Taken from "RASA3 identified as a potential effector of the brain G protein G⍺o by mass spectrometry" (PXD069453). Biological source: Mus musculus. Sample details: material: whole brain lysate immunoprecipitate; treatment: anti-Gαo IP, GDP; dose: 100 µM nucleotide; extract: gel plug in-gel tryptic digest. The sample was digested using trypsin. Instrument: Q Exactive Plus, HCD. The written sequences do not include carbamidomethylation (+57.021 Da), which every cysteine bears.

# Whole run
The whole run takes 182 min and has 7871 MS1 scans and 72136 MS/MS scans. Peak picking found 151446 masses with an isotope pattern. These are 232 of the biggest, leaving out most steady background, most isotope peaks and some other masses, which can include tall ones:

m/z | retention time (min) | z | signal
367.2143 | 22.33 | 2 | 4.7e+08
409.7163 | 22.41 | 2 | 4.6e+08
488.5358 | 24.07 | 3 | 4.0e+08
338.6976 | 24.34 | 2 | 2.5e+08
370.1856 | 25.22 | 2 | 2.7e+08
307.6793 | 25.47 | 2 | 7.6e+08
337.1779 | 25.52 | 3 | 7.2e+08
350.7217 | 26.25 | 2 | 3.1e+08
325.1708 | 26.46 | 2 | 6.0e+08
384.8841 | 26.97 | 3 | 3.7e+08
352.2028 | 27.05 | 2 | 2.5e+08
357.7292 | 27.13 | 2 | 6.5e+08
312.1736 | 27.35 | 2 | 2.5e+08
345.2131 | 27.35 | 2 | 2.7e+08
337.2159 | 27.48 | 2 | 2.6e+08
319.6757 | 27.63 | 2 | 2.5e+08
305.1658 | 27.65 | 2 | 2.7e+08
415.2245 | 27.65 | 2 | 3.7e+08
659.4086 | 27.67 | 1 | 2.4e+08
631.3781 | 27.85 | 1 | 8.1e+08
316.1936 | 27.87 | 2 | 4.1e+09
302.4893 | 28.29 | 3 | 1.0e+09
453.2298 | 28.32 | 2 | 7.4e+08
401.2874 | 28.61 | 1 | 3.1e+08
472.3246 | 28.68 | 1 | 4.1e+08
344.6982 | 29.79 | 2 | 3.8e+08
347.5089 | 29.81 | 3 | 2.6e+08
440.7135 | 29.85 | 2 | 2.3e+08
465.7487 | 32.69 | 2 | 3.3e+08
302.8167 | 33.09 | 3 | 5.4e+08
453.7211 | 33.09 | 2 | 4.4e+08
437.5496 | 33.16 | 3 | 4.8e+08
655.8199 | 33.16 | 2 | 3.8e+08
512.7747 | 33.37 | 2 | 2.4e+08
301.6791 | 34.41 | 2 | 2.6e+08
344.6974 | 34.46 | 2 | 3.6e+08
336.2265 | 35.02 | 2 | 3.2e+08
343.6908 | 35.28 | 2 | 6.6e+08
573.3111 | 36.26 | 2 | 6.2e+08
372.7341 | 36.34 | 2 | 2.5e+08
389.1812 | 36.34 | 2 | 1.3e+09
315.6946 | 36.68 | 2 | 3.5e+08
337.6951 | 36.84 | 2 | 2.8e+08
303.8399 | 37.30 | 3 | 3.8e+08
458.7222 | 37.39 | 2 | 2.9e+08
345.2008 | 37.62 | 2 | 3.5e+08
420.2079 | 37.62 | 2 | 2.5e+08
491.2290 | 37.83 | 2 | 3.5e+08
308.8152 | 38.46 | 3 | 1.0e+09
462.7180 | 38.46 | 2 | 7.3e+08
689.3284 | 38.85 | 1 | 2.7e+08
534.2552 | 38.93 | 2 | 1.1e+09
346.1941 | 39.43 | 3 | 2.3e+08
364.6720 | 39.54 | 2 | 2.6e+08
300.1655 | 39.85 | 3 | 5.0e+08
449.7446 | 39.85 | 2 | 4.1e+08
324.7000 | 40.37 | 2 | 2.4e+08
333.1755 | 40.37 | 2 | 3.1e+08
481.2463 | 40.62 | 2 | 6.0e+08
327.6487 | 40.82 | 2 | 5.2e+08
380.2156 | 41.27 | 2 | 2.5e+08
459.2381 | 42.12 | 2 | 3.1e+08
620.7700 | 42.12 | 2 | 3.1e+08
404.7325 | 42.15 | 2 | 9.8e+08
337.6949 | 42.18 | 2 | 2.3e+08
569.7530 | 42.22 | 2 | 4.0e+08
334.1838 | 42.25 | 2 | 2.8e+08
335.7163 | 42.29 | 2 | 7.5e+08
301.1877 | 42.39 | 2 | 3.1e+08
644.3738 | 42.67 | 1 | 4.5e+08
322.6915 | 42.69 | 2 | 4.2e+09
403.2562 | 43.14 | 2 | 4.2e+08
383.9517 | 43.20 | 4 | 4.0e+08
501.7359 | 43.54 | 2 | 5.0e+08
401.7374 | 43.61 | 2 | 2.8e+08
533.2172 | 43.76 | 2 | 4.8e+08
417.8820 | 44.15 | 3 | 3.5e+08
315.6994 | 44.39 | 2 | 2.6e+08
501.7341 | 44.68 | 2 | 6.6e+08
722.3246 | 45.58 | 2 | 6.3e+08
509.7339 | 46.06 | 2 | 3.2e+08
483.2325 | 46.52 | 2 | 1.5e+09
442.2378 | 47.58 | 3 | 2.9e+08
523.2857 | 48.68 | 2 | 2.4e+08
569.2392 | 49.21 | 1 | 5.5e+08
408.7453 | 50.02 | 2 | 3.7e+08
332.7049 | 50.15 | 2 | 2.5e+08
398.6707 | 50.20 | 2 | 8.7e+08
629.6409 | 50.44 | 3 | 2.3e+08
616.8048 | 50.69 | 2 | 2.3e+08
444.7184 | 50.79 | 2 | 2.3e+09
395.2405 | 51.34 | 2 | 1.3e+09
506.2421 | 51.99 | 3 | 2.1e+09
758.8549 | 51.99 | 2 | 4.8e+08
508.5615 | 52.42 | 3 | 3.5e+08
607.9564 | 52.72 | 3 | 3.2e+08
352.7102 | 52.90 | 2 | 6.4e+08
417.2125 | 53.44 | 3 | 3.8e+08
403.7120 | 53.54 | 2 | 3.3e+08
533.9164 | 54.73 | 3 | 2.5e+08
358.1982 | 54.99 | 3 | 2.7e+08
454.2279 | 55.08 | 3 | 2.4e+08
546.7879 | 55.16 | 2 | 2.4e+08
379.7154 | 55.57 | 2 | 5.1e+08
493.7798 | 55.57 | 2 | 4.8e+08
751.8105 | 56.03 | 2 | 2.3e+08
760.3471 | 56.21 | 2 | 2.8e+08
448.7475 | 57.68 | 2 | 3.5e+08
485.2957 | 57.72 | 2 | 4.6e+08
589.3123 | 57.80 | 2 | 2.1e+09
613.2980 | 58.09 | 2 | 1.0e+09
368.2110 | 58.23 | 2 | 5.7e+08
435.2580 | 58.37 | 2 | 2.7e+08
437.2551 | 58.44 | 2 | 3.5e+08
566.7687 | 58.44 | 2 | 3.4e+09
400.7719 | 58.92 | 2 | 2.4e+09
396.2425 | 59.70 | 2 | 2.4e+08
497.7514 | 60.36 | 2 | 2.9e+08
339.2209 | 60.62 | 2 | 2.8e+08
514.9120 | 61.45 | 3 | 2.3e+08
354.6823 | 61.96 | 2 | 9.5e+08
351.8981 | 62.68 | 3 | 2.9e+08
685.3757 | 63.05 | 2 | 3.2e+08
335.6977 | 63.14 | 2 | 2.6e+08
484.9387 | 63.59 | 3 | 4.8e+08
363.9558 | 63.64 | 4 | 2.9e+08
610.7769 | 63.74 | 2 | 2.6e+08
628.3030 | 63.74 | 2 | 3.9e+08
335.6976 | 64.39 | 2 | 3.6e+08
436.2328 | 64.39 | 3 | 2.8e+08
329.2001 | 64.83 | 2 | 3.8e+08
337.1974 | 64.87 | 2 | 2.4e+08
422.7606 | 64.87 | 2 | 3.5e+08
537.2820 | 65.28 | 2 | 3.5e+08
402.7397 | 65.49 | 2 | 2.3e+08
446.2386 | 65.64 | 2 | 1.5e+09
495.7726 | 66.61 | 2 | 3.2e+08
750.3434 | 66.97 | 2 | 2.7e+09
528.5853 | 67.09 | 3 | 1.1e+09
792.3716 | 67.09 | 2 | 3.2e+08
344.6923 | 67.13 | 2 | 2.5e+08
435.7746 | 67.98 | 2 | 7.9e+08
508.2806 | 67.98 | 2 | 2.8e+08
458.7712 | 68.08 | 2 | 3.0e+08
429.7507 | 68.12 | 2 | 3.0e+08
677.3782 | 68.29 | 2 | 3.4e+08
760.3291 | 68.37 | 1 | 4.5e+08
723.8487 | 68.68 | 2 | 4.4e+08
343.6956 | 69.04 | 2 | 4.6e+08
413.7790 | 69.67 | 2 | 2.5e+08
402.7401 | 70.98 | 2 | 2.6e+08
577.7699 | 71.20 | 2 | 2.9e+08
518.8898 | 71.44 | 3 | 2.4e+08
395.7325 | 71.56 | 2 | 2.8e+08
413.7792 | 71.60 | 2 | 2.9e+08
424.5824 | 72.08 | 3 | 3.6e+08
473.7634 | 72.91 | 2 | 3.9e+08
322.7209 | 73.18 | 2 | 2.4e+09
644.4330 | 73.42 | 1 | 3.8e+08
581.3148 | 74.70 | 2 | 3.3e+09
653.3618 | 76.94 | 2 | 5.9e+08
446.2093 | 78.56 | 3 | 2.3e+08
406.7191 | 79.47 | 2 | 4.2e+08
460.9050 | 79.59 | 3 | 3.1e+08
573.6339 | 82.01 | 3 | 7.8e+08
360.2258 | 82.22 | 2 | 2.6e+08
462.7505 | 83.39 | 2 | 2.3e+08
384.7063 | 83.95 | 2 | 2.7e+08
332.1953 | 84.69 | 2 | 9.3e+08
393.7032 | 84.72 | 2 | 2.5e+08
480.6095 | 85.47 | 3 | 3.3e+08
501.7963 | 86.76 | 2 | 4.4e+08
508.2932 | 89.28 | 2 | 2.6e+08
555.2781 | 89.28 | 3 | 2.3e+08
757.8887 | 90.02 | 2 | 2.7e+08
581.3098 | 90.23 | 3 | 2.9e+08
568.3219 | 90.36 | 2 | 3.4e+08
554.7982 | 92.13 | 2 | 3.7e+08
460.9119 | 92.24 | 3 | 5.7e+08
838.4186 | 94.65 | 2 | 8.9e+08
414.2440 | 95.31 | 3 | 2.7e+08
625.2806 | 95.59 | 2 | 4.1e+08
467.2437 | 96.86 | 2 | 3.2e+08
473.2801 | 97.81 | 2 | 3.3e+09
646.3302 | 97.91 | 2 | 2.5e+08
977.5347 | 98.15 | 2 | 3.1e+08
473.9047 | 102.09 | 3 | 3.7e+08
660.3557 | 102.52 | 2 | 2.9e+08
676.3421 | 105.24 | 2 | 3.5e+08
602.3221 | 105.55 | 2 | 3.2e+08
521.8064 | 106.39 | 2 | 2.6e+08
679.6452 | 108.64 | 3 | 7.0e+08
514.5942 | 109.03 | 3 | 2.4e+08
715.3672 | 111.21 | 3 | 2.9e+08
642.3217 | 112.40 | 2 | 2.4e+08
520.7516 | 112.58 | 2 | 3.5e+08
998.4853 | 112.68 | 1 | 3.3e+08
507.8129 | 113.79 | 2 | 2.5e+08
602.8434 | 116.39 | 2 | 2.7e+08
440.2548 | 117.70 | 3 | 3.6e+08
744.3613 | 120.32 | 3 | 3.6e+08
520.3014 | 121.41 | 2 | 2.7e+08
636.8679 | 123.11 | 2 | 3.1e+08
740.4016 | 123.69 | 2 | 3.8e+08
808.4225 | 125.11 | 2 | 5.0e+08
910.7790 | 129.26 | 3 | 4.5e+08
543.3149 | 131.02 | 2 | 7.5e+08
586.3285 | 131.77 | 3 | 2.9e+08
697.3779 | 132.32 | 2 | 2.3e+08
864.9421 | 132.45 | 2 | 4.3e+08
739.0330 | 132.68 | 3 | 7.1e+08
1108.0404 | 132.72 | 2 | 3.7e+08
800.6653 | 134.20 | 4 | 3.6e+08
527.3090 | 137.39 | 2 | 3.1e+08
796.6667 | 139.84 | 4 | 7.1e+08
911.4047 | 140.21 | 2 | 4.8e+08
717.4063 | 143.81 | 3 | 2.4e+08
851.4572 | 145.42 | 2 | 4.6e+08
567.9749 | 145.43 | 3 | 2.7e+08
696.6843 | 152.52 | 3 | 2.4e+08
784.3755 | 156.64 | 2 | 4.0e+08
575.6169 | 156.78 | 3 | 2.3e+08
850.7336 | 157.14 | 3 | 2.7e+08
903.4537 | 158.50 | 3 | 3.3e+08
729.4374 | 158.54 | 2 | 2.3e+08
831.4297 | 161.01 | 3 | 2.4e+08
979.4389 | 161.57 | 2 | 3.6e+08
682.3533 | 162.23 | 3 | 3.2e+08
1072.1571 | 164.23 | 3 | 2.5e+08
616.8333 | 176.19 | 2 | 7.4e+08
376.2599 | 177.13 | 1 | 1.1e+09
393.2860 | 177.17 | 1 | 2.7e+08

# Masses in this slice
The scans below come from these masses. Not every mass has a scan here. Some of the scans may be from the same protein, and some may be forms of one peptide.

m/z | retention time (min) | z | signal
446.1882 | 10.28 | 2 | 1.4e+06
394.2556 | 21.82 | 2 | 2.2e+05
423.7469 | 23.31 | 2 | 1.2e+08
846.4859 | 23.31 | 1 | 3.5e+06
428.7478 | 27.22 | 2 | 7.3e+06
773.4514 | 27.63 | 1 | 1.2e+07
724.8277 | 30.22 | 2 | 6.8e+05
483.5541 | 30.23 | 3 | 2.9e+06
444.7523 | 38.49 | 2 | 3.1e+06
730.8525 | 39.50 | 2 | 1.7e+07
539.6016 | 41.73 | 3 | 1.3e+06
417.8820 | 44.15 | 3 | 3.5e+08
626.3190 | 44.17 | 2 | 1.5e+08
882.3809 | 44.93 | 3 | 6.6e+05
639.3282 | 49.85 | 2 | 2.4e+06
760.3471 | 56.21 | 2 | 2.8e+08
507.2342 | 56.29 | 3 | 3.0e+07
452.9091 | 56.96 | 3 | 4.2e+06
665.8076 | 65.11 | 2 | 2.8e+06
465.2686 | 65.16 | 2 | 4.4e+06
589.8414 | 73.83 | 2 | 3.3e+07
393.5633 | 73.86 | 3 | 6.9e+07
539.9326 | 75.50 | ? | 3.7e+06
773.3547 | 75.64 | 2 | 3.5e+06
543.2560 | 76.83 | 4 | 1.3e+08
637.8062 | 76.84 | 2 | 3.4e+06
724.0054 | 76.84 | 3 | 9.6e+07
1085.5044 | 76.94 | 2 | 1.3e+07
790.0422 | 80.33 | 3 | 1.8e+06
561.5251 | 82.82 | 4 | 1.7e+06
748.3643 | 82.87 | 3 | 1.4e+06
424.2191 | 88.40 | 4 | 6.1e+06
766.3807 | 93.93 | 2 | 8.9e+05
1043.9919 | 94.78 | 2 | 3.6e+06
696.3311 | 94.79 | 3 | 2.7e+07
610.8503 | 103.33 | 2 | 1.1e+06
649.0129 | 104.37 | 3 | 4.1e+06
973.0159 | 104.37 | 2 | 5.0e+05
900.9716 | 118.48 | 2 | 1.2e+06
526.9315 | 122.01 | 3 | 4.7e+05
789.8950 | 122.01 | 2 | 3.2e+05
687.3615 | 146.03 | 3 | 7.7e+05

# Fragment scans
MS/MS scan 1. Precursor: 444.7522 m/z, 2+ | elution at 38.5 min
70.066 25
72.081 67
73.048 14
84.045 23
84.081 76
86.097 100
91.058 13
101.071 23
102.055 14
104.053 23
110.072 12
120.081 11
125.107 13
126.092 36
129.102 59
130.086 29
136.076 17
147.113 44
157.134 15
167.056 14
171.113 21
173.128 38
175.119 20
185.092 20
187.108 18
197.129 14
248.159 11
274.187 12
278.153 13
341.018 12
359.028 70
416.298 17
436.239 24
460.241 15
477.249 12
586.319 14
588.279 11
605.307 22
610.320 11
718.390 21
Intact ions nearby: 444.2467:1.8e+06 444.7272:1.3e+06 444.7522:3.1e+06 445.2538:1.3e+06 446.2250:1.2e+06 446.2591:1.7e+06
Proposed peptides:
1. [Acetyl]-KLQAQMK	very likely, 85%
Source protein: Myosin-10 (Myh10, Q61879) (or a close relative)
Fragment annotation:
147.113 → y1
278.153 → y2
477.249 → y4
605.307 → y5
718.390 → y6
171.113 → b1
129.102 → y1-H2O
130.086 → y1-NH3
588.279 → y5-NH3
436.239 → p-NH3(2+)
84.045 → imm. Q-NH3
84.081 → imm. K-NH3
86.097 → imm. L/I
101.071 → imm. Q
104.053 → imm. M

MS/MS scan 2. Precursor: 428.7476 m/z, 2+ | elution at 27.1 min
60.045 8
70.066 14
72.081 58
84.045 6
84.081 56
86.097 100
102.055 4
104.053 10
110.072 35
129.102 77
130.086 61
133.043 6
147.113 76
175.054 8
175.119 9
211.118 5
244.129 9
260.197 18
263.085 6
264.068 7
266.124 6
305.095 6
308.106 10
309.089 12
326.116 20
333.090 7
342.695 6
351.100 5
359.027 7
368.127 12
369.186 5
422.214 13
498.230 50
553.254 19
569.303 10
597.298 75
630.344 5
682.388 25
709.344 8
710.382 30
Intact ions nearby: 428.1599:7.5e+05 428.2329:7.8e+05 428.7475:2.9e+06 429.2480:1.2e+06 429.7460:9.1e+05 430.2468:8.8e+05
Proposed peptides:
1. [Delta:H(2)C(2)]-ARDEVIK	toss-up, 50%
Source protein: Myosin-10 (Myh10, Q61879), if the peptide is right
Fragment annotation:
147.113 → y1
260.197 → y2
369.186 → b3
498.230 → b4
597.298 → b5
710.382 → b6
129.102 → y1-H2O
130.086 → y1-NH3
70.066 → a1
569.303 → a5
682.388 → a6
72.081 → imm. V
84.045 → imm. E-H2O
84.081 → imm. K-NH3
86.097 → imm. L/I
102.055 → imm. E

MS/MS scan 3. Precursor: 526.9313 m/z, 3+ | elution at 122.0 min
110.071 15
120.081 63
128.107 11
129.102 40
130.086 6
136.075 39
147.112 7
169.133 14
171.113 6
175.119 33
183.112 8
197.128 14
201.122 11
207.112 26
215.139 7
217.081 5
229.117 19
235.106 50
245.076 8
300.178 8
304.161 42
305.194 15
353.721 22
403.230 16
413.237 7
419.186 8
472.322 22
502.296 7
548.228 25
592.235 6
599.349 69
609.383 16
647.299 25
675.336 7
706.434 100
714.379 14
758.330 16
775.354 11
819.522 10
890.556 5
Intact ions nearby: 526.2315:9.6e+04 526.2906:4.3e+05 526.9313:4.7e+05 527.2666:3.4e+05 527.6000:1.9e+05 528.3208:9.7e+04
Proposed peptides:
1. [Acetyl]-LKEIFMQVEDER	very likely, 85%
Source protein: Myosin-10 (Myh10, Q61879)
Fragment annotation:
175.119 → y1
304.161 → y2
419.186 → y3
548.228 → y4
647.299 → y5
775.354 → y6
413.237 → b3
758.330 → y6-NH3
128.107 → a1
120.081 → imm. F

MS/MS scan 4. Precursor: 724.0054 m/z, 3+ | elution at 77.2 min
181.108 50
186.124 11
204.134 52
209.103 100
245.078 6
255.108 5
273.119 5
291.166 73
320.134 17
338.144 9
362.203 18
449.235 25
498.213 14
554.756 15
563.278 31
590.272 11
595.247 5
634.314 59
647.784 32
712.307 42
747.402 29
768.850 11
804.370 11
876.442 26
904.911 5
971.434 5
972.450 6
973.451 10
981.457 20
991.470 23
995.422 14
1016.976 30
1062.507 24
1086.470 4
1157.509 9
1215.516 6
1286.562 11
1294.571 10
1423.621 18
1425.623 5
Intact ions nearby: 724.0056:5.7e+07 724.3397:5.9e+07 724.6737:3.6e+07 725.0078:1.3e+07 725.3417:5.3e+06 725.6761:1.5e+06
Proposed peptides:
1. HAEQERDELADEIANSASGK	near certain, 99%
Source protein: Myosin-10 (Myh10, Q61879)
Fragment annotation:
204.134 → y2
291.166 → y3
362.203 → y4
449.235 → y5
563.278 → y6
634.314 → y7
747.402 → y8
876.442 → y9
991.470 → y10
1062.507 → y11
981.457 → y18(2+)
1016.976 → y19(2+)
209.103 → b2
338.144 → b3
595.247 → b5
995.422 → b8
498.213 → b8(2+)
554.756 → b9(2+)
590.272 → b10(2+)
1294.571 → b11
647.784 → b11(2+)
1423.621 → b12
712.307 → b12(2+)
768.850 → b13(2+)
804.370 → b14(2+)
904.911 → b16(2+)
186.124 → y2-H2O
973.451 → y10-H2O
972.450 → y18-H2O(2+)
320.134 → b3-H2O
181.108 → a2
245.078 → int DE
255.108 → int ANS-H2O
273.119 → int ANS

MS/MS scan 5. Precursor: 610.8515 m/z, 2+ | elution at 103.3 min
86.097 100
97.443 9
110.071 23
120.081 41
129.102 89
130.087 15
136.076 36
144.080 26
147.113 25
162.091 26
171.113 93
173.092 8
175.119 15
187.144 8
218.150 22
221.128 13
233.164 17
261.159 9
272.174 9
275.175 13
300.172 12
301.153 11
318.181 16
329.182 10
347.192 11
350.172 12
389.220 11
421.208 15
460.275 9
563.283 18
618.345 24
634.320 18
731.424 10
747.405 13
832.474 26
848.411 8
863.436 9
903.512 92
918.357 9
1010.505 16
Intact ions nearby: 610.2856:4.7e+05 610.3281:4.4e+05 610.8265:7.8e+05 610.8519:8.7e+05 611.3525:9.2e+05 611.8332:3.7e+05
Proposed peptides:
1. [Acetyl]-FKATISALEAK	very likely, 85%
Source protein: Myosin-10 (Myh10, Q61879)
Fragment annotation:
147.113 → y1
218.150 → y2
347.192 → y3
460.275 → y4
618.345 → y6
731.424 → y7
832.474 → y8
903.512 → y9
318.181 → b2
389.220 → b3
129.102 → y1-H2O
130.087 → y1-NH3
329.182 → y3-H2O
300.172 → b2-H2O
301.153 → b2-NH3
162.091 → a1
173.092 → int AT
86.097 → imm. L/I
120.081 → imm. F

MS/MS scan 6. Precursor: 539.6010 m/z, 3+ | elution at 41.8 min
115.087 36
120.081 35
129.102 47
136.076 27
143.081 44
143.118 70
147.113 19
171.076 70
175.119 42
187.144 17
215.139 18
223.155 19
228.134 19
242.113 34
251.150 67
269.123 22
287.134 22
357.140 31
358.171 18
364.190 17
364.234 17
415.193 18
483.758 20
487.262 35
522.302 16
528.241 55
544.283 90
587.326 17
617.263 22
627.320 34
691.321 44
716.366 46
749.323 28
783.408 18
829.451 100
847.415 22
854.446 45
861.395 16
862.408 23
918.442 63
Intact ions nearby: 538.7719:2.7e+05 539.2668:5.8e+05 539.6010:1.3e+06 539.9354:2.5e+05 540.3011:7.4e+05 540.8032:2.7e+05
Proposed peptides:
1. QVRELEAELEDER isolated at M+1	long shot, 35%
Source protein: Myosin-10 (Myh10, Q61879), if the peptide is right
Fragment annotation:
175.119 → y1
861.395 → y7
228.134 → b2
287.134 → y2-NH3

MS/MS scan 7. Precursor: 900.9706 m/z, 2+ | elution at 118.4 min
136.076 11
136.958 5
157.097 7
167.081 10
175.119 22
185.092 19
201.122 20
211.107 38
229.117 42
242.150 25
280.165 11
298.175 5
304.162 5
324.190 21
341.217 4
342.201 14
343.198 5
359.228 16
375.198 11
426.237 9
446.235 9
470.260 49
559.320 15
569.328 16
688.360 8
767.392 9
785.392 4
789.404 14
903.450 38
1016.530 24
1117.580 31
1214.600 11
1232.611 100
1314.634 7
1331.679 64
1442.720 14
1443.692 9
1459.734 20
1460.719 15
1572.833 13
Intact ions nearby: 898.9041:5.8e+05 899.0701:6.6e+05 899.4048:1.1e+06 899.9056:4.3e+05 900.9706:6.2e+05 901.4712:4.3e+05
Proposed peptides:
1. [Delta:H(2)C(2)]-TTLQVDTLNTELAAER	very likely, 90%
Source protein: Myosin-10 (Myh10, Q61879)
Fragment annotation:
175.119 → y1
304.162 → y2
375.198 → y3
446.235 → y4
559.320 → y5
688.360 → y6
789.404 → y7
903.450 → y8
1016.530 → y9
1117.580 → y10
1232.611 → y11
1331.679 → y12
1459.734 → y13
1572.833 → y14
229.117 → b2
342.201 → b3
470.260 → b4
569.328 → b5
1214.600 → y11-H2O
1442.720 → y13-NH3
211.107 → b2-H2O
324.190 → b3-H2O
767.392 → b7-H2O
201.122 → a2
242.150 → int LQ
341.217 → int LQV
343.198 → int TLQ

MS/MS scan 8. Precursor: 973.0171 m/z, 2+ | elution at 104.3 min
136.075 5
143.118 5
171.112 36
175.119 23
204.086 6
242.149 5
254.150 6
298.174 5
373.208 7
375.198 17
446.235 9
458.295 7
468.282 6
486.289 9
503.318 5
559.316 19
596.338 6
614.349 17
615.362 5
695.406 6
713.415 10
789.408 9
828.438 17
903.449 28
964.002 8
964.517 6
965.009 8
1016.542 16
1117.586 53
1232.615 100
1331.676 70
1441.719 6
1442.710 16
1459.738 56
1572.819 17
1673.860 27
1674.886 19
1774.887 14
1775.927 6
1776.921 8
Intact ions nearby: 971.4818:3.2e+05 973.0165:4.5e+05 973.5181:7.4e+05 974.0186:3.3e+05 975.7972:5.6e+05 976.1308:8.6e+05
Against scan 7, the neutral mass is about 144.09 Da heavier. The peaks in common include that scan's y7, y8, y9, y10, y11, y12, y13 and y14. Moved by the same mass: scan 7's b2 to 373.208 (b3 here), b3 to 486.289 (b4 here), b4 to 614.349 (b5 here), b5 to 713.415 (b6 here).
Proposed peptides:
1. [Acetyl]-KTTLQVDTLNTELAAER	very likely, 90%
Source protein: Myosin-10 (Myh10, Q61879)
Fragment annotation:
175.119 → y1
375.198 → y3
446.235 → y4
559.316 → y5
789.408 → y7
903.449 → y8
1016.542 → y9
1117.586 → y10
1232.615 → y11
1331.676 → y12
1459.738 → y13
1572.819 → y14
1673.860 → y15
171.112 → b1
373.208 → b3
486.289 → b4
614.349 → b5
713.415 → b6
828.438 → b7
1441.719 → y13-H2O
1442.710 → y13-NH3
254.150 → b2-H2O
468.282 → b4-H2O
596.338 → b5-H2O
695.406 → b6-H2O
143.118 → a1
458.295 → a4
964.002 → p-H2O(2+)
242.149 → int LQ

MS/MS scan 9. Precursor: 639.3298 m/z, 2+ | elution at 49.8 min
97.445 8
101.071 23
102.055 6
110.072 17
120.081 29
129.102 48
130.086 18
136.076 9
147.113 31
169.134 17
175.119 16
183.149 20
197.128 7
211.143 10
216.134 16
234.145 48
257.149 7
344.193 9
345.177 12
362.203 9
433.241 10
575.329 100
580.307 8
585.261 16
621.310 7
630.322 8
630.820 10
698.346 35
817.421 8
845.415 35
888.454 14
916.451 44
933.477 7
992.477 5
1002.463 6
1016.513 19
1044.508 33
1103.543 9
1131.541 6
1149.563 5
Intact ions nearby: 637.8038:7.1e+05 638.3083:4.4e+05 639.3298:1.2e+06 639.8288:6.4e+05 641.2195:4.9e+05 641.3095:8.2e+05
Proposed peptides:
1. [Delta:H(2)C(2)]-ASRDEIFAQSK	likely, 80%
Source protein: Myosin-10 (Myh10, Q61879), if the peptide is right
Fragment annotation:
147.113 → y1
234.145 → y2
362.203 → y3
433.241 → y4
580.307 → y5
585.261 → b5
698.346 → b6
845.415 → b7
916.451 → b8
1044.508 → b9
1131.541 → b10
129.102 → y1-H2O
130.086 → y1-NH3
216.134 → y2-H2O
344.193 → y3-H2O
345.177 → y3-NH3
817.421 → a7
888.454 → a8
1016.513 → a9
1103.543 → a10
630.322 → p-H2O(2+)
101.071 → imm. Q
102.055 → imm. E
120.081 → imm. F
630.820 → p-H2O(2+) 13C

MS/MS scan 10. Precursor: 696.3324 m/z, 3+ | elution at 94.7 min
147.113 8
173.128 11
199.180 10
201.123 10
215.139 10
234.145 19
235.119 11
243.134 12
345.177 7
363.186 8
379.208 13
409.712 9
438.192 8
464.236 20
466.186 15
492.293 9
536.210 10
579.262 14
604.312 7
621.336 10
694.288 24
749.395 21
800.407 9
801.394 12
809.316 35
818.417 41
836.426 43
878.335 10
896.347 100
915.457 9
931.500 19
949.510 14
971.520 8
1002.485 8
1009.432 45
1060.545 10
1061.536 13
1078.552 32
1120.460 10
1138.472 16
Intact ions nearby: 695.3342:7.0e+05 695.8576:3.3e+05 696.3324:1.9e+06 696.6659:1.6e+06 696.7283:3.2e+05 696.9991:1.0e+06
Proposed peptides:
1. QLHIEGASLELSDDDTESK	near certain, 99%
Source protein: Myosin-10 (Myh10, Q61879)
Fragment annotation:
147.113 → y1
234.145 → y2
363.186 → y3
464.236 → y4
579.262 → y5
694.288 → y6
809.316 → y7
896.347 → y8
1009.432 → y9
1138.472 → y10
379.208 → b3
492.293 → b4
621.336 → b5
749.395 → b7
836.426 → b8
949.510 → b9
1078.552 → b10
345.177 → y3-H2O
878.335 → y8-H2O
1120.460 → y10-H2O
604.312 → b5-NH3
818.417 → b8-H2O
409.712 → b8-H2O(2+)
931.500 → b9-H2O
1060.545 → b10-H2O
173.128 → int SL-CO
201.123 → int SL
215.139 → int IE-CO
243.134 → int IE

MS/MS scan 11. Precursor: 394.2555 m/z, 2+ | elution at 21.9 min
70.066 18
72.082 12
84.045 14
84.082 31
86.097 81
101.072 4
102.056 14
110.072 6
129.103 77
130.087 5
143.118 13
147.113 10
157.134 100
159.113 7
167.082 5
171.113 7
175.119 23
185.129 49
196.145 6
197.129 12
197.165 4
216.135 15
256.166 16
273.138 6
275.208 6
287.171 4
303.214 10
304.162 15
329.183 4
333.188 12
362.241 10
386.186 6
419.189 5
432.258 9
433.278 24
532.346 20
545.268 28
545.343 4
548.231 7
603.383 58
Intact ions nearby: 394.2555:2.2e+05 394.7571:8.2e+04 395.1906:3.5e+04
Proposed peptides:
1. ALAVASKK	near certain, 99%
Source protein: Myosin-10 (Myh10, Q61879)
Fragment annotation:
147.113 → y1
275.208 → y2
362.241 → y3
433.278 → y4
532.346 → y5
603.383 → y6
185.129 → b2
256.166 → b3
129.103 → y1-H2O
130.087 → y1-NH3
157.134 → a2
143.118 → int AV-CO
171.113 → int AV
216.135 → int SK
287.171 → int ASK
329.183 → int AVAS
72.082 → imm. V
84.082 → imm. K-NH3
86.097 → imm. L/I

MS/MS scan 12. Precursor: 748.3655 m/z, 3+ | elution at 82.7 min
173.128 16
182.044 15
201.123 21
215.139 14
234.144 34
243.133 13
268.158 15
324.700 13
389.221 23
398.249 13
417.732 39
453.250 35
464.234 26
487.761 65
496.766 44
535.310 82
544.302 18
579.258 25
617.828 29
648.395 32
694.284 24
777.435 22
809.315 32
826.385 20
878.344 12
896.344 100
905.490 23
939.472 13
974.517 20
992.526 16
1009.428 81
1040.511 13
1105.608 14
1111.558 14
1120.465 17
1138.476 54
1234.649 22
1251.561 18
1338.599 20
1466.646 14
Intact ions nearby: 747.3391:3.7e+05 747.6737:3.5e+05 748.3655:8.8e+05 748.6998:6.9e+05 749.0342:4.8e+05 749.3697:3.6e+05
Against scan 10, this peptide measures about 156.10 Da heavier. Recurring here: that scan's y2, y4, y5, y6, y7, y8, y9 and y10. Moved by the same mass: scan 10's b3 to 535.310 (b4 here), b4 to 648.395 (b5 here), b5 to 777.435 (b6 here), b7 to 905.490 (b8 here), b8 to 992.526 (b9 here).
Proposed peptides:
1. RQLHIEGASLELSDDDTESK	near certain, 99%
Source protein: Myosin-10 (Myh10, Q61879)
Fragment annotation:
234.144 → y2
464.234 → y4
579.258 → y5
694.284 → y6
809.315 → y7
896.344 → y8
1009.428 → y9
1138.476 → y10
1251.561 → y11
1338.599 → y12
1466.646 → y14
398.249 → b3
535.310 → b4
268.158 → b4(2+)
648.395 → b5
324.700 → b5(2+)
777.435 → b6
389.221 → b6(2+)
417.732 → b7(2+)
905.490 → b8
453.250 → b8(2+)
992.526 → b9
496.766 → b9(2+)
1105.608 → b10
1234.649 → b11
617.828 → b11(2+)
878.344 → y8-H2O
1120.465 → y10-H2O
974.517 → b9-H2O
487.761 → b9-H2O(2+)
544.302 → b10-H2O(2+)
173.128 → int SL-CO
201.123 → int SL
215.139 → int IE-CO
243.133 → int IE

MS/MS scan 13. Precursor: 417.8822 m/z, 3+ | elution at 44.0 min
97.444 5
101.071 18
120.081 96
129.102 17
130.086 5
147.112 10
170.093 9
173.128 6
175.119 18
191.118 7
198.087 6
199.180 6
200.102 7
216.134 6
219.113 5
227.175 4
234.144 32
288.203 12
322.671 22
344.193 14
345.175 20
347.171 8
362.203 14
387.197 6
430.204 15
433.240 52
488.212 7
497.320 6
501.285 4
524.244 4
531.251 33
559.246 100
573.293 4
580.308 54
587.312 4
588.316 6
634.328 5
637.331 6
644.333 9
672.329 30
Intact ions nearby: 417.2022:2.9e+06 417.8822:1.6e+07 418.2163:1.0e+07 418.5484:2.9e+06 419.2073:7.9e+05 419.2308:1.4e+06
Proposed peptides:
1. ASRDEIFAQSK	near certain, 99%
Source protein: Myosin-10 (Myh10, Q61879)
Fragment annotation:
147.112 → y1
234.144 → y2
362.203 → y3
433.240 → y4
580.308 → y5
430.204 → b4
559.246 → b5
672.329 → b6
129.102 → y1-H2O
130.086 → y1-NH3
216.134 → y2-H2O
344.193 → y3-H2O
345.175 → y3-NH3
531.251 → a5
644.333 → a6
191.118 → int FA-CO
200.102 → int AQ
219.113 → int FA
347.171 → int FAQ
488.212 → int SRDE
101.071 → imm. Q
120.081 → imm. F

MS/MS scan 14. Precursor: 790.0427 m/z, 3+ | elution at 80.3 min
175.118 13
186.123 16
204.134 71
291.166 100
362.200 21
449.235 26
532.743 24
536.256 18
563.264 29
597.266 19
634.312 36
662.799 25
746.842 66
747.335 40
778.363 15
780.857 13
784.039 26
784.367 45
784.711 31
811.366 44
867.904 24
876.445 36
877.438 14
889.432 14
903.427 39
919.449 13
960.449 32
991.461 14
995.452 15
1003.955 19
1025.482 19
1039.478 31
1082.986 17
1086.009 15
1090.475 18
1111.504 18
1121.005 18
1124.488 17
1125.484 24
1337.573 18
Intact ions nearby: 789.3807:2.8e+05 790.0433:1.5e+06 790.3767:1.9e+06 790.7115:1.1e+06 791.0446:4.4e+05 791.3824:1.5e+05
Proposed peptides:
1. [Acetyl]-RHAEQERDELADEIANSASGK	long shot, 25%
Source protein: Myosin-10 (Myh10, Q61879), if the peptide is right
Fragment annotation:
204.134 → y2
291.166 → y3
362.200 → y4
449.235 → y5
634.312 → y7
876.445 → y9
991.461 → y10
536.256 → b4
532.743 → b8(2+)
597.266 → b9(2+)
746.842 → b12(2+)
811.366 → b13(2+)
867.904 → b14(2+)
903.427 → b15(2+)
960.449 → b16(2+)
1003.955 → b17(2+)
1039.478 → b18(2+)
1082.986 → b19(2+)
1111.504 → b20(2+)
186.123 → y2-H2O
995.452 → b17-NH3(2+)
784.039 → p-H2O(3+)
784.367 → p-NH3(3+)

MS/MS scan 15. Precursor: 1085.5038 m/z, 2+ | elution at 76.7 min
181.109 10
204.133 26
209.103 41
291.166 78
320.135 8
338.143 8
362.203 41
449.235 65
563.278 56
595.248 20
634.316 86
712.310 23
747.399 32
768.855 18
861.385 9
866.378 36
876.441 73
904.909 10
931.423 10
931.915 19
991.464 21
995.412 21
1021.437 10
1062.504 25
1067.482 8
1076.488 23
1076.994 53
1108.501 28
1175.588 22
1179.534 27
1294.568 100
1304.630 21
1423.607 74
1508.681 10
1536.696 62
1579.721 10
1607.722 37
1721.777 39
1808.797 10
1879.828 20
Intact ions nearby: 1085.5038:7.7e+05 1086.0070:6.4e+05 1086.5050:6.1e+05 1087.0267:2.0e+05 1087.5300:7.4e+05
The same neutral mass as scan 4, in a different charge state. Shared peaks include that scan's y4, y5, y6, y7, y8, y9, y10 and y11.
Proposed peptides:
1. HAEQERDELADEIANSASGK	near certain, 99%
Source protein: Myosin-10 (Myh10, Q61879)
Fragment annotation:
204.133 → y2
291.166 → y3
362.203 → y4
449.235 → y5
563.278 → y6
634.316 → y7
747.399 → y8
876.441 → y9
991.464 → y10
1062.504 → y11
1175.588 → y12
1304.630 → y13
209.103 → b2
338.143 → b3
595.248 → b5
866.378 → b7
995.412 → b8
1108.501 → b9
1179.534 → b10
1294.568 → b11
1423.607 → b12
712.310 → b12(2+)
1536.696 → b13
768.855 → b13(2+)
1607.722 → b14
1721.777 → b15
861.385 → b15(2+)
1808.797 → b16
904.909 → b16(2+)
1879.828 → b17
320.135 → b3-H2O
931.423 → b17-H2O(2+)
931.915 → b17-NH3(2+)
181.109 → a2
1076.488 → p-H2O(2+)
1076.994 → p-NH3(2+)

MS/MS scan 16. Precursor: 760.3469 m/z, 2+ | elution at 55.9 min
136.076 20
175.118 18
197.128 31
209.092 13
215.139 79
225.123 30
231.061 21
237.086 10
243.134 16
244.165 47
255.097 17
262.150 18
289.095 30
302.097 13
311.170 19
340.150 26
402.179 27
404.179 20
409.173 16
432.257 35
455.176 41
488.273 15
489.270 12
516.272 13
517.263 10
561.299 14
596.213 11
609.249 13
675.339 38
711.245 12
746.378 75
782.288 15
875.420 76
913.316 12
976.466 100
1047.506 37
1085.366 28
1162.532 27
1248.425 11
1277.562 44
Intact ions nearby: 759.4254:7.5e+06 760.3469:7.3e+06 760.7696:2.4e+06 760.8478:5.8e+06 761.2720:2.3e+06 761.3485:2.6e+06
Proposed peptides:
1. ELDDATEANEGLSR	near certain, 99%
Source protein: Myosin-10 (Myh10, Q61879)
Fragment annotation:
175.118 → y1
262.150 → y2
432.257 → y4
561.299 → y5
675.339 → y6
746.378 → y7
875.420 → y8
976.466 → y9
1047.506 → y10
1162.532 → y11
1277.562 → y12
243.134 → b2
225.123 → b2-H2O
340.150 → b3-H2O
455.176 → b4-H2O
215.139 → a2
231.061 → int DD
302.097 → int DDA

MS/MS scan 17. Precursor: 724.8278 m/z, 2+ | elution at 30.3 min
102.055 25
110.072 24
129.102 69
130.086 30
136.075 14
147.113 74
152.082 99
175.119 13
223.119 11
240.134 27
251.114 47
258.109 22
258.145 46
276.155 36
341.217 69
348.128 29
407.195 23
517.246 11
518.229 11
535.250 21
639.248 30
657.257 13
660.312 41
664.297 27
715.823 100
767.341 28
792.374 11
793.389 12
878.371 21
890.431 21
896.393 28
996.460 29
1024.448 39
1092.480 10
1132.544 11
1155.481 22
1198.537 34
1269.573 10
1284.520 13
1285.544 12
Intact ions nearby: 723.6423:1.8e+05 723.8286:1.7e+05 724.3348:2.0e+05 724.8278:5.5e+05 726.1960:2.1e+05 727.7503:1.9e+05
Proposed peptides:
1. [Acetyl]-HADQYKEQMEK	very likely, 85%
Source protein: Myosin-10 (Myh10, Q61879)
Fragment annotation:
147.113 → y1
276.155 → y2
407.195 → y3
535.250 → y4
664.297 → y5
1198.537 → y9
1269.573 → y10
251.114 → b2
657.257 → b5
129.102 → y1-H2O
130.086 → y1-NH3
258.145 → y2-H2O
517.246 → y4-H2O
518.229 → y4-NH3
348.128 → b3-H2O
639.248 → b5-H2O
767.341 → b6-H2O
896.393 → b7-H2O
1024.448 → b8-H2O
1155.481 → b9-H2O
1284.520 → b10-H2O
152.082 → a1
223.119 → a2
715.823 → p-H2O(2+)
258.109 → int EQ
102.055 → imm. E
110.072 → imm. H
136.075 → imm. Y

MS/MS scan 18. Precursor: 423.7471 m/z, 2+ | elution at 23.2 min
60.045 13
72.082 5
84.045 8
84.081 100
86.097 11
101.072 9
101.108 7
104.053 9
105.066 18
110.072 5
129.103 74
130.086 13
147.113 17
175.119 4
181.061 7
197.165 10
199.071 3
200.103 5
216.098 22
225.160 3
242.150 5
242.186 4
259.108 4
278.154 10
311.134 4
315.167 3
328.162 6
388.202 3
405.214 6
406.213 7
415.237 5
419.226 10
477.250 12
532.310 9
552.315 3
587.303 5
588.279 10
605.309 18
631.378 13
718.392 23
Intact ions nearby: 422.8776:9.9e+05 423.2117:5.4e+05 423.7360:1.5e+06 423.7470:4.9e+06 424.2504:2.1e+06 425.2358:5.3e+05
Compared with scan 1, the neutral mass is about 42.01 Da lighter. The peaks in common include that scan's y1, y2, y4, y5 and y6.
Proposed peptides:
1. KLQAQMK	near certain, 99%
Source protein: Myosin-10 (Myh10, Q61879) (or a close relative)
Fragment annotation:
147.113 → y1
278.154 → y2
406.213 → y3
477.250 → y4
605.309 → y5
718.392 → y6
242.186 → b2
129.103 → y1-H2O
130.086 → y1-NH3
388.202 → y3-H2O
588.279 → y5-NH3
225.160 → b2-NH3
552.315 → b5-NH3
101.108 → a1
415.237 → p-NH3(2+)
328.162 → int QAQ
84.045 → imm. Q-NH3
84.081 → imm. K-NH3
86.097 → imm. L/I
101.072 → imm. Q
104.053 → imm. M

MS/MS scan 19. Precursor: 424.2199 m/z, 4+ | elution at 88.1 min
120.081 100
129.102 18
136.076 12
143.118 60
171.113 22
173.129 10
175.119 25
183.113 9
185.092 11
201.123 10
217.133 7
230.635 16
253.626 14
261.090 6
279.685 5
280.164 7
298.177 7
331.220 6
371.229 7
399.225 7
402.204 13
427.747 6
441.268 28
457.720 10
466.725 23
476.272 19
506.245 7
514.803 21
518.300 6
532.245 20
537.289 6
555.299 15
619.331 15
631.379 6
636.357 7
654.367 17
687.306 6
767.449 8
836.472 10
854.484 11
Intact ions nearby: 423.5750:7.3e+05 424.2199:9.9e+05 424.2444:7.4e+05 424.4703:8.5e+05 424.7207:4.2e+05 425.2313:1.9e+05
Proposed peptides:
1. LKEIFMQ[Deamidated]VEDERR	near certain, 98%
Source protein: Myosin-10 (Myh10, Q61879)
Fragment annotation:
175.119 → y1
331.220 → y2
230.635 → y3(2+)
402.204 → y6(2+)
466.725 → y7(2+)
532.245 → y8(2+)
371.229 → b3
631.379 → b5
687.306 → y5-NH3
457.720 → y7-H2O(2+)
518.300 → int KEIF
120.081 → imm. F

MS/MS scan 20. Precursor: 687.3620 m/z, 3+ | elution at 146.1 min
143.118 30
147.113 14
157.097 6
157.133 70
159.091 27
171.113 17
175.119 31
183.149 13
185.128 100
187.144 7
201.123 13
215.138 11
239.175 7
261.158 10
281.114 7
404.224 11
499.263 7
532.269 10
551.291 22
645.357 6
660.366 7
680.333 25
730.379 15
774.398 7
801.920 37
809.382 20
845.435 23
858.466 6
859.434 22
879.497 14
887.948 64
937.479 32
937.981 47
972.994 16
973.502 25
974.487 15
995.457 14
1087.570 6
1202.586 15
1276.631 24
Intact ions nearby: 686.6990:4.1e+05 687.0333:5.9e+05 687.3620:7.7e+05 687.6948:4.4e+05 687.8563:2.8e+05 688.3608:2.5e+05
Proposed peptides:
1. KMEIDLKDLEAQ[Deamidated]IEAANK	very likely, 90%
Source protein: Myosin-10 (Myh10, Q61879)
Fragment annotation:
147.113 → y1
261.158 → y2
532.269 → y5
645.357 → y6
774.398 → y7
845.435 → y8
974.487 → y9
1087.570 → y10
1202.586 → y11
730.379 → b6
858.466 → b7
973.502 → b8

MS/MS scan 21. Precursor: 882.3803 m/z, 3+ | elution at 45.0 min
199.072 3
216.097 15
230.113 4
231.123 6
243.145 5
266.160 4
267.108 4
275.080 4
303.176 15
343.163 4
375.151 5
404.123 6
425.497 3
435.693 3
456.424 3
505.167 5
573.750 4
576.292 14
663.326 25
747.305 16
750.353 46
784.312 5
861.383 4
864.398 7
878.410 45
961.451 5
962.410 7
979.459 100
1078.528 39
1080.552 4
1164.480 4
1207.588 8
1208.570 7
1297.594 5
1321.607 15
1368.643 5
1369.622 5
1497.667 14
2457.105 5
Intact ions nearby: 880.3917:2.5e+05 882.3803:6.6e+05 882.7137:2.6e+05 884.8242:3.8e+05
Proposed peptides:
1. SQNKCESQTTCNEVTQSSCIQR	near certain, 99%
Source protein: Isoform 6 of Ankyrin-2 (Ank2, Q8C8R3-6)
Fragment annotation:
303.176 → y2
576.292 → y4
663.326 → y5
750.353 → y6
878.410 → y7
979.459 → y8
1078.528 → y9
1207.588 → y10
1321.607 → y11
216.097 → b2
747.305 → b6
962.410 → b8
1164.480 → b10
784.312 → b13(2+)
861.383 → y7-NH3
961.451 → y8-H2O
199.072 → b2-NH3
573.750 → b10-H2O(2+)
230.113 → int QT
243.145 → int NK
275.080 → int CN
343.163 → int NEV
404.123 → int CNE
505.167 → int CESQ

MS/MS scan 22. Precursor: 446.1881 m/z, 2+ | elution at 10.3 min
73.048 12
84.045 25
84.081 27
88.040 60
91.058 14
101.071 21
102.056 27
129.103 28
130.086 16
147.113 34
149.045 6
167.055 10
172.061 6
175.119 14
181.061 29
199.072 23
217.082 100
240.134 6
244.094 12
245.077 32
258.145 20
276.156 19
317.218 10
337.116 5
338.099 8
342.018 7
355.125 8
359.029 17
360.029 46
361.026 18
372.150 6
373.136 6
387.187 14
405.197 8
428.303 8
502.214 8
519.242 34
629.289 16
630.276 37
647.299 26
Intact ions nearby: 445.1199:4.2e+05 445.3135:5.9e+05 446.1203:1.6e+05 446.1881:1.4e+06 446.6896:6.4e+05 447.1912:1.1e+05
Proposed peptides:
1. DEQNEEK	near certain, 98%
Source protein: Myosin-10 (Myh10, Q61879) (or a close relative)
Fragment annotation:
147.113 → y1
276.156 → y2
405.197 → y3
519.242 → y4
647.299 → y5
245.077 → b2
373.136 → b3
129.103 → y1-H2O
130.086 → y1-NH3
258.145 → y2-H2O
387.187 → y3-H2O
502.214 → y4-NH3
629.289 → y5-H2O
630.276 → y5-NH3
355.125 → b3-H2O
88.040 → a1
217.082 → a2
244.094 → int NE
372.150 → int EQN
84.045 → imm. E-H2O
84.081 → imm. K-NH3
101.071 → imm. Q
102.056 → imm. E

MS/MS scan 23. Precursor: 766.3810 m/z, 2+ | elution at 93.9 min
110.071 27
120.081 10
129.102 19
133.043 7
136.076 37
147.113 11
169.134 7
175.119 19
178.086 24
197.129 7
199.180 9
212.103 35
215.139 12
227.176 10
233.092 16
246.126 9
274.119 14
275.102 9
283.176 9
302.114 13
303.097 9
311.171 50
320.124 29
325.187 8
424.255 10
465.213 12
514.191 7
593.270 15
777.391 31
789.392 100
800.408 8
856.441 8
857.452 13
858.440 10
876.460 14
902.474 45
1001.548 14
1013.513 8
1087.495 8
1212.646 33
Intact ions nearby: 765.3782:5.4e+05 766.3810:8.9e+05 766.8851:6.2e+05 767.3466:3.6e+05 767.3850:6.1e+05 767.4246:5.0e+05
Proposed peptides:
1. [Acetyl]-YNPNVLPVQCTGK	likely, 70%
Source protein: Sodium/potassium-transporting ATPase subunit beta-1 (Atp1b1, P14094), if the peptide is right
Fragment annotation:
147.113 → y1
465.213 → y4
593.270 → y5
789.392 → y7
902.474 → y8
1001.548 → y9
1212.646 → y11
320.124 → b2
129.102 → y1-H2O
302.114 → b2-H2O
303.097 → b2-NH3
514.191 → b4-NH3
178.086 → a1
169.134 → int PV-CO
197.129 → int PV
212.103 → int NP
311.171 → int PNV
325.187 → int PVQ
424.255 → int PNVL
133.043 → imm. C(cam)
136.076 → imm. Y

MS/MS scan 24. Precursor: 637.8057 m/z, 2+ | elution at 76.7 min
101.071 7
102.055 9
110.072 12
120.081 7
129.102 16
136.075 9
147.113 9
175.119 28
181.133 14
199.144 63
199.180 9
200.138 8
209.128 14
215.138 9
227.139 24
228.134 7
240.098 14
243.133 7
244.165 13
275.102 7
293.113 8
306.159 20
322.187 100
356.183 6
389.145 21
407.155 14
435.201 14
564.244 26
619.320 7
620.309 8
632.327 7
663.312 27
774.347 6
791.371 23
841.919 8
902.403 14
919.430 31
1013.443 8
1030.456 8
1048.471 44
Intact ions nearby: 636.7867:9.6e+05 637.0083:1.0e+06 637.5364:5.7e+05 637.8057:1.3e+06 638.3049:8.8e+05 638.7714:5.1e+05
Proposed peptides:
1. [Acetyl]-ALEQQVEEMR	likely, 75%
Source protein: Myosin-10 (Myh10, Q61879), if the peptide is right
Fragment annotation:
175.119 → y1
306.159 → y2
435.201 → y3
564.244 → y4
663.312 → y5
791.371 → y6
919.430 → y7
1048.471 → y8
227.139 → b2
356.183 → b3
774.347 → y6-NH3
902.403 → y7-NH3
1030.456 → y8-H2O
209.128 → b2-H2O
199.144 → a2
200.138 → int QV-CO
215.138 → int LE-CO
228.134 → int QV
243.133 → int LE
101.071 → imm. Q
102.055 → imm. E

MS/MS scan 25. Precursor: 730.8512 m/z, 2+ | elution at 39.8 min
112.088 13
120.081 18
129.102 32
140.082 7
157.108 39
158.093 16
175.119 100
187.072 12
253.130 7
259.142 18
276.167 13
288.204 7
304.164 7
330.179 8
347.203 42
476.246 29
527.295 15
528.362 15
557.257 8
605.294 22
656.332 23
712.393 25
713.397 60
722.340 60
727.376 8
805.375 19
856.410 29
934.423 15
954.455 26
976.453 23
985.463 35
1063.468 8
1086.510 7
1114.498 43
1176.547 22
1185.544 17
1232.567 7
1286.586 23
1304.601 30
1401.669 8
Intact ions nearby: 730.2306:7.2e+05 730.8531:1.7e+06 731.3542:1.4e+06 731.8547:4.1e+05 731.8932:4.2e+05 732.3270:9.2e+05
Proposed peptides:
1. RQLEEAEEEATR	near certain, 99%
Source protein: Myosin-10 (Myh10, Q61879)
Fragment annotation:
175.119 → y1
276.167 → y2
347.203 → y3
476.246 → y4
605.294 → y5
805.375 → y7
934.423 → y8
1063.468 → y9
1176.547 → y10
1304.601 → y11
527.295 → b4
656.332 → b5
727.376 → b6
856.410 → b7
985.463 → b8
1114.498 → b9
1185.544 → b10
1286.586 → b11
157.108 → y1-H2O
158.093 → y1-NH3
259.142 → y2-NH3
330.179 → y3-NH3
1086.510 → a9
722.340 → p-NH3(2+)
112.088 → imm. R-NH3

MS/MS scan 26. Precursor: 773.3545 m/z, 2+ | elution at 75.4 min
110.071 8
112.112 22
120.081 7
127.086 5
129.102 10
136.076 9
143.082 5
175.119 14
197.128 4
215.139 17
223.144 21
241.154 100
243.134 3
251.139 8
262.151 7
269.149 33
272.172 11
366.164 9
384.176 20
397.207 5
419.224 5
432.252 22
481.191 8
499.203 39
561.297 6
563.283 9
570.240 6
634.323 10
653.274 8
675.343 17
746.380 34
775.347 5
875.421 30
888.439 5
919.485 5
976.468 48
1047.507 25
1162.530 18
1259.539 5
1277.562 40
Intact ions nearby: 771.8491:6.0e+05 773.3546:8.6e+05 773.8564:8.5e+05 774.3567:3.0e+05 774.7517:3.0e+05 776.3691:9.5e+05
Compared with scan 16, the neutral mass is about 26.02 Da heavier. The peaks in common include that scan's y5, y6, y7, y8, y9, y10, y11 and y12. Moved by the same mass: that scan's b2 to 269.149.
Proposed peptides:
1. [Delta:H(2)C(2)]-ELDDATEANEGLSR	likely, 80%
Source protein: Myosin-10 (Myh10, Q61879), if the peptide is right
Fragment annotation:
175.119 → y1
262.151 → y2
432.252 → y4
561.297 → y5
675.343 → y6
746.380 → y7
875.421 → y8
976.468 → y9
1047.507 → y10
1162.530 → y11
1277.562 → y12
269.149 → b2
384.176 → b3
499.203 → b4
570.240 → b5
1259.539 → y12-H2O
251.139 → b2-H2O
366.164 → b3-H2O
481.191 → b4-H2O
653.274 → b6-H2O
241.154 → a2

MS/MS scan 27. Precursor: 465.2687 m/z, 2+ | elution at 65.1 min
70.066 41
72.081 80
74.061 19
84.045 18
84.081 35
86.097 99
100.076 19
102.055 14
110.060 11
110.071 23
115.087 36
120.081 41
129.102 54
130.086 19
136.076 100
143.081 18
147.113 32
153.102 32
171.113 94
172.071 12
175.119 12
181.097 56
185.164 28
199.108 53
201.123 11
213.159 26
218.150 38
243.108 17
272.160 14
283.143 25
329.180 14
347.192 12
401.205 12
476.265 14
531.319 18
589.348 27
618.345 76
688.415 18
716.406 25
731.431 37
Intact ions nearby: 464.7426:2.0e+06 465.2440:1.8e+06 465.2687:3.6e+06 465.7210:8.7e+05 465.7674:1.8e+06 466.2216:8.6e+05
Compared with scan 5, the neutral mass is about 291.17 Da lighter. Shared peaks include scan 5's y1, y2, y3, y6 and y7.
Proposed peptides:
1. [Delta:H(2)C(2)]-ATISALEAK	very likely, 85%
Source protein: Myosin-10 (Myh10, Q61879)
Fragment annotation:
147.113 → y1
218.150 → y2
347.192 → y3
531.319 → y5
618.345 → y6
731.431 → y7
199.108 → b2
129.102 → y1-H2O
130.086 → y1-NH3
201.123 → y2-NH3
329.180 → y3-H2O
181.097 → b2-H2O
70.066 → a1
171.113 → a2
272.160 → int ISA
401.205 → int SALE
74.061 → imm. T
84.045 → imm. E-H2O
84.081 → imm. K-NH3
86.097 → imm. L/I
102.055 → imm. E

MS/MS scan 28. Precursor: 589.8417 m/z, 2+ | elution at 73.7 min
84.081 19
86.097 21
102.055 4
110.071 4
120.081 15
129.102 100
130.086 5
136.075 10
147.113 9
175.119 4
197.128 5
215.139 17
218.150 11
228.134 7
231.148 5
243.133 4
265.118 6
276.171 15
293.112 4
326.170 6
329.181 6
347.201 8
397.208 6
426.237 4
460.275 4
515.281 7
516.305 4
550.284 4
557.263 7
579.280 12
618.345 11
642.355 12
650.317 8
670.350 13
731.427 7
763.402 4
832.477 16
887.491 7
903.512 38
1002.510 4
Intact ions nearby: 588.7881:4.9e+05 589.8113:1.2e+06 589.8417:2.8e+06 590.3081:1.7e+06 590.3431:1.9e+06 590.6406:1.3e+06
Against scan 5, this peptide measures about 42.02 Da lighter. Shared peaks include scan 5's y1, y2, y4, y6, y7 and y9.
Proposed peptides:
1. FKATISALEAK	near certain, 99%
Source protein: Myosin-10 (Myh10, Q61879)
Fragment annotation:
147.113 → y1
218.150 → y2
460.275 → y4
618.345 → y6
731.427 → y7
903.512 → y9
516.305 → y10(2+)
276.171 → b2
129.102 → y1-H2O
130.086 → y1-NH3
329.181 → y3-H2O
84.081 → imm. K-NH3
86.097 → imm. L/I
102.055 → imm. E
120.081 → imm. F

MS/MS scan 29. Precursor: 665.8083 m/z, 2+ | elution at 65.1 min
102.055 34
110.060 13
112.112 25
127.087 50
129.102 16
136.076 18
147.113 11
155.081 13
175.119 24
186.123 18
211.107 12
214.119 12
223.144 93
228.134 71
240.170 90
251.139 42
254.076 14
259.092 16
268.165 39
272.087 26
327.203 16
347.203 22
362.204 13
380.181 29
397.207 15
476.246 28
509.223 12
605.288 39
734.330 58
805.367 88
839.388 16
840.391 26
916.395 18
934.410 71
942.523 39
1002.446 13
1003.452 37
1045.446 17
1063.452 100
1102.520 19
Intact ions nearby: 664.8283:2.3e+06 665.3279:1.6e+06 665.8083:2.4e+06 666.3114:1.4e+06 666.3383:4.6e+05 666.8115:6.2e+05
Compared with scan 25, this peptide measures about 130.09 Da lighter. Recurring here: scan 25's y1, y3, y4, y5, y7, y8 and y9. Moved by the same mass: scan 25's b4 to 397.207 (b3 here).
Proposed peptides:
1. [Delta:H(2)C(2)]-QLEEAEEEATR	likely, 80%
Source protein: Myosin-10 (Myh10, Q61879), if the peptide is right
Fragment annotation:
175.119 → y1
347.203 → y3
476.246 → y4
605.288 → y5
734.330 → y6
805.367 → y7
934.410 → y8
1063.452 → y9
155.081 → b1
268.165 → b2
397.207 → b3
916.395 → y8-H2O
1045.446 → y9-H2O
251.139 → b2-NH3
380.181 → b3-NH3
509.223 → b4-NH3
127.087 → a1
240.170 → a2
259.092 → int EE
102.055 → imm. E

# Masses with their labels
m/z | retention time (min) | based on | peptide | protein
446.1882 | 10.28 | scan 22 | DEQNEEK | Myh10 (or a close relative)
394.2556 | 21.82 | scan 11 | ALAVASKK | Myh10
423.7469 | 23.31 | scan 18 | KLQAQMK | Myh10 (or a close relative)
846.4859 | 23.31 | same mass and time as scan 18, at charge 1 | KLQAQMK | Myh10 (or a close relative)
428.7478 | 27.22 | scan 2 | [Delta:H(2)C(2)]-ARDEVIK (uncertain) | Myh10, if the peptide is right
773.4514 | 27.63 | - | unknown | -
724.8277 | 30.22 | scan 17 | [Acetyl]-HADQYKEQMEK | Myh10
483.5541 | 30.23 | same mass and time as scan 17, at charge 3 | [Acetyl]-HADQYKEQMEK | Myh10
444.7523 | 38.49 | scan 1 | [Acetyl]-KLQAQMK | Myh10 (or a close relative)
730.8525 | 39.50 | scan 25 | RQLEEAEEEATR | Myh10
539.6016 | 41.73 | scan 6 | QVRELEAELEDER isolated at M+1 (only a guess) | Myh10, if the peptide is right
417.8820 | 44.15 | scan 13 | ASRDEIFAQSK | Myh10
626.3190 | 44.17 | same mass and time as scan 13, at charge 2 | ASRDEIFAQSK | Myh10
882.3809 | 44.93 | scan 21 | SQNKCESQTTCNEVTQSSCIQR | Ank2
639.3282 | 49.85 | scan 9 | [Delta:H(2)C(2)]-ASRDEIFAQSK (uncertain) | Myh10, if the peptide is right
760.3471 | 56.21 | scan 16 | ELDDATEANEGLSR | Myh10
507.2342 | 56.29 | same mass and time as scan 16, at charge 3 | ELDDATEANEGLSR | Myh10
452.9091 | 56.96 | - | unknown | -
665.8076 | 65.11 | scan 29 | [Delta:H(2)C(2)]-QLEEAEEEATR (uncertain) | Myh10, if the peptide is right
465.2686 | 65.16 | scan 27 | [Delta:H(2)C(2)]-ATISALEAK | Myh10
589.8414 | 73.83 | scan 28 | FKATISALEAK | Myh10
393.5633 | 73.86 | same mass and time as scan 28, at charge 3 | FKATISALEAK | Myh10
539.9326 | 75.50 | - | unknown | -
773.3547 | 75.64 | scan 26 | [Delta:H(2)C(2)]-ELDDATEANEGLSR (uncertain) | Myh10, if the peptide is right
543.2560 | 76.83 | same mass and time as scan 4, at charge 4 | HAEQERDELADEIANSASGK | Myh10
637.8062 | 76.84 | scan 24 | [Acetyl]-ALEQQVEEMR (uncertain) | Myh10, if the peptide is right
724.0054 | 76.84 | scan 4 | HAEQERDELADEIANSASGK | Myh10
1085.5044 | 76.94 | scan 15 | HAEQERDELADEIANSASGK | Myh10
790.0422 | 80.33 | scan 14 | [Acetyl]-RHAEQERDELADEIANSASGK (only a guess) | Myh10, if the peptide is right
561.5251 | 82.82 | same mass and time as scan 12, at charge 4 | RQLHIEGASLELSDDDTESK | Myh10
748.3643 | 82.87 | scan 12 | RQLHIEGASLELSDDDTESK | Myh10
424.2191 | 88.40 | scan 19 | LKEIFMQ[Deamidated]VEDERR | Myh10
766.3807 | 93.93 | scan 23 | [Acetyl]-YNPNVLPVQCTGK (uncertain) | Atp1b1, if the peptide is right
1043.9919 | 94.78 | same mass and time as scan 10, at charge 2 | QLHIEGASLELSDDDTESK | Myh10
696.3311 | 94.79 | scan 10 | QLHIEGASLELSDDDTESK | Myh10
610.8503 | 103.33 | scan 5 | [Acetyl]-FKATISALEAK | Myh10
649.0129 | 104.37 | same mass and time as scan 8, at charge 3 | [Acetyl]-KTTLQVDTLNTELAAER | Myh10
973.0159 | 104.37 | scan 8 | [Acetyl]-KTTLQVDTLNTELAAER | Myh10
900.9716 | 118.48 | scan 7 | [Delta:H(2)C(2)]-TTLQVDTLNTELAAER | Myh10
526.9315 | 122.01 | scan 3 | [Acetyl]-LKEIFMQVEDER | Myh10
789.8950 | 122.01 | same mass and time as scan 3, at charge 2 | [Acetyl]-LKEIFMQVEDER | Myh10
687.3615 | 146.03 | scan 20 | KMEIDLKDLEAQ[Deamidated]IEAANK | Myh10

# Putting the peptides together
- Scans 1, 3, 4, 5, 7, 8, 10, 11, 12, 13, 15, 16, 17, 18, 19, 20, 22, 25, 27 and 28: 17 peptides of Myosin-10 (Myh10, Q61879). These scans cover residues 1584-1590, 1613-1638, 1649-1655, 1666-1676, 1705-1724, 1761-1777, 1812-1822, 1851-1874, 1884-1895, 1906-1919 and 1944-1963 of its 1976 residues. 2 of the peptides could also come from a close relative. Scans 2, 6, 9, 14, 24, 26 and 29 may belong here too.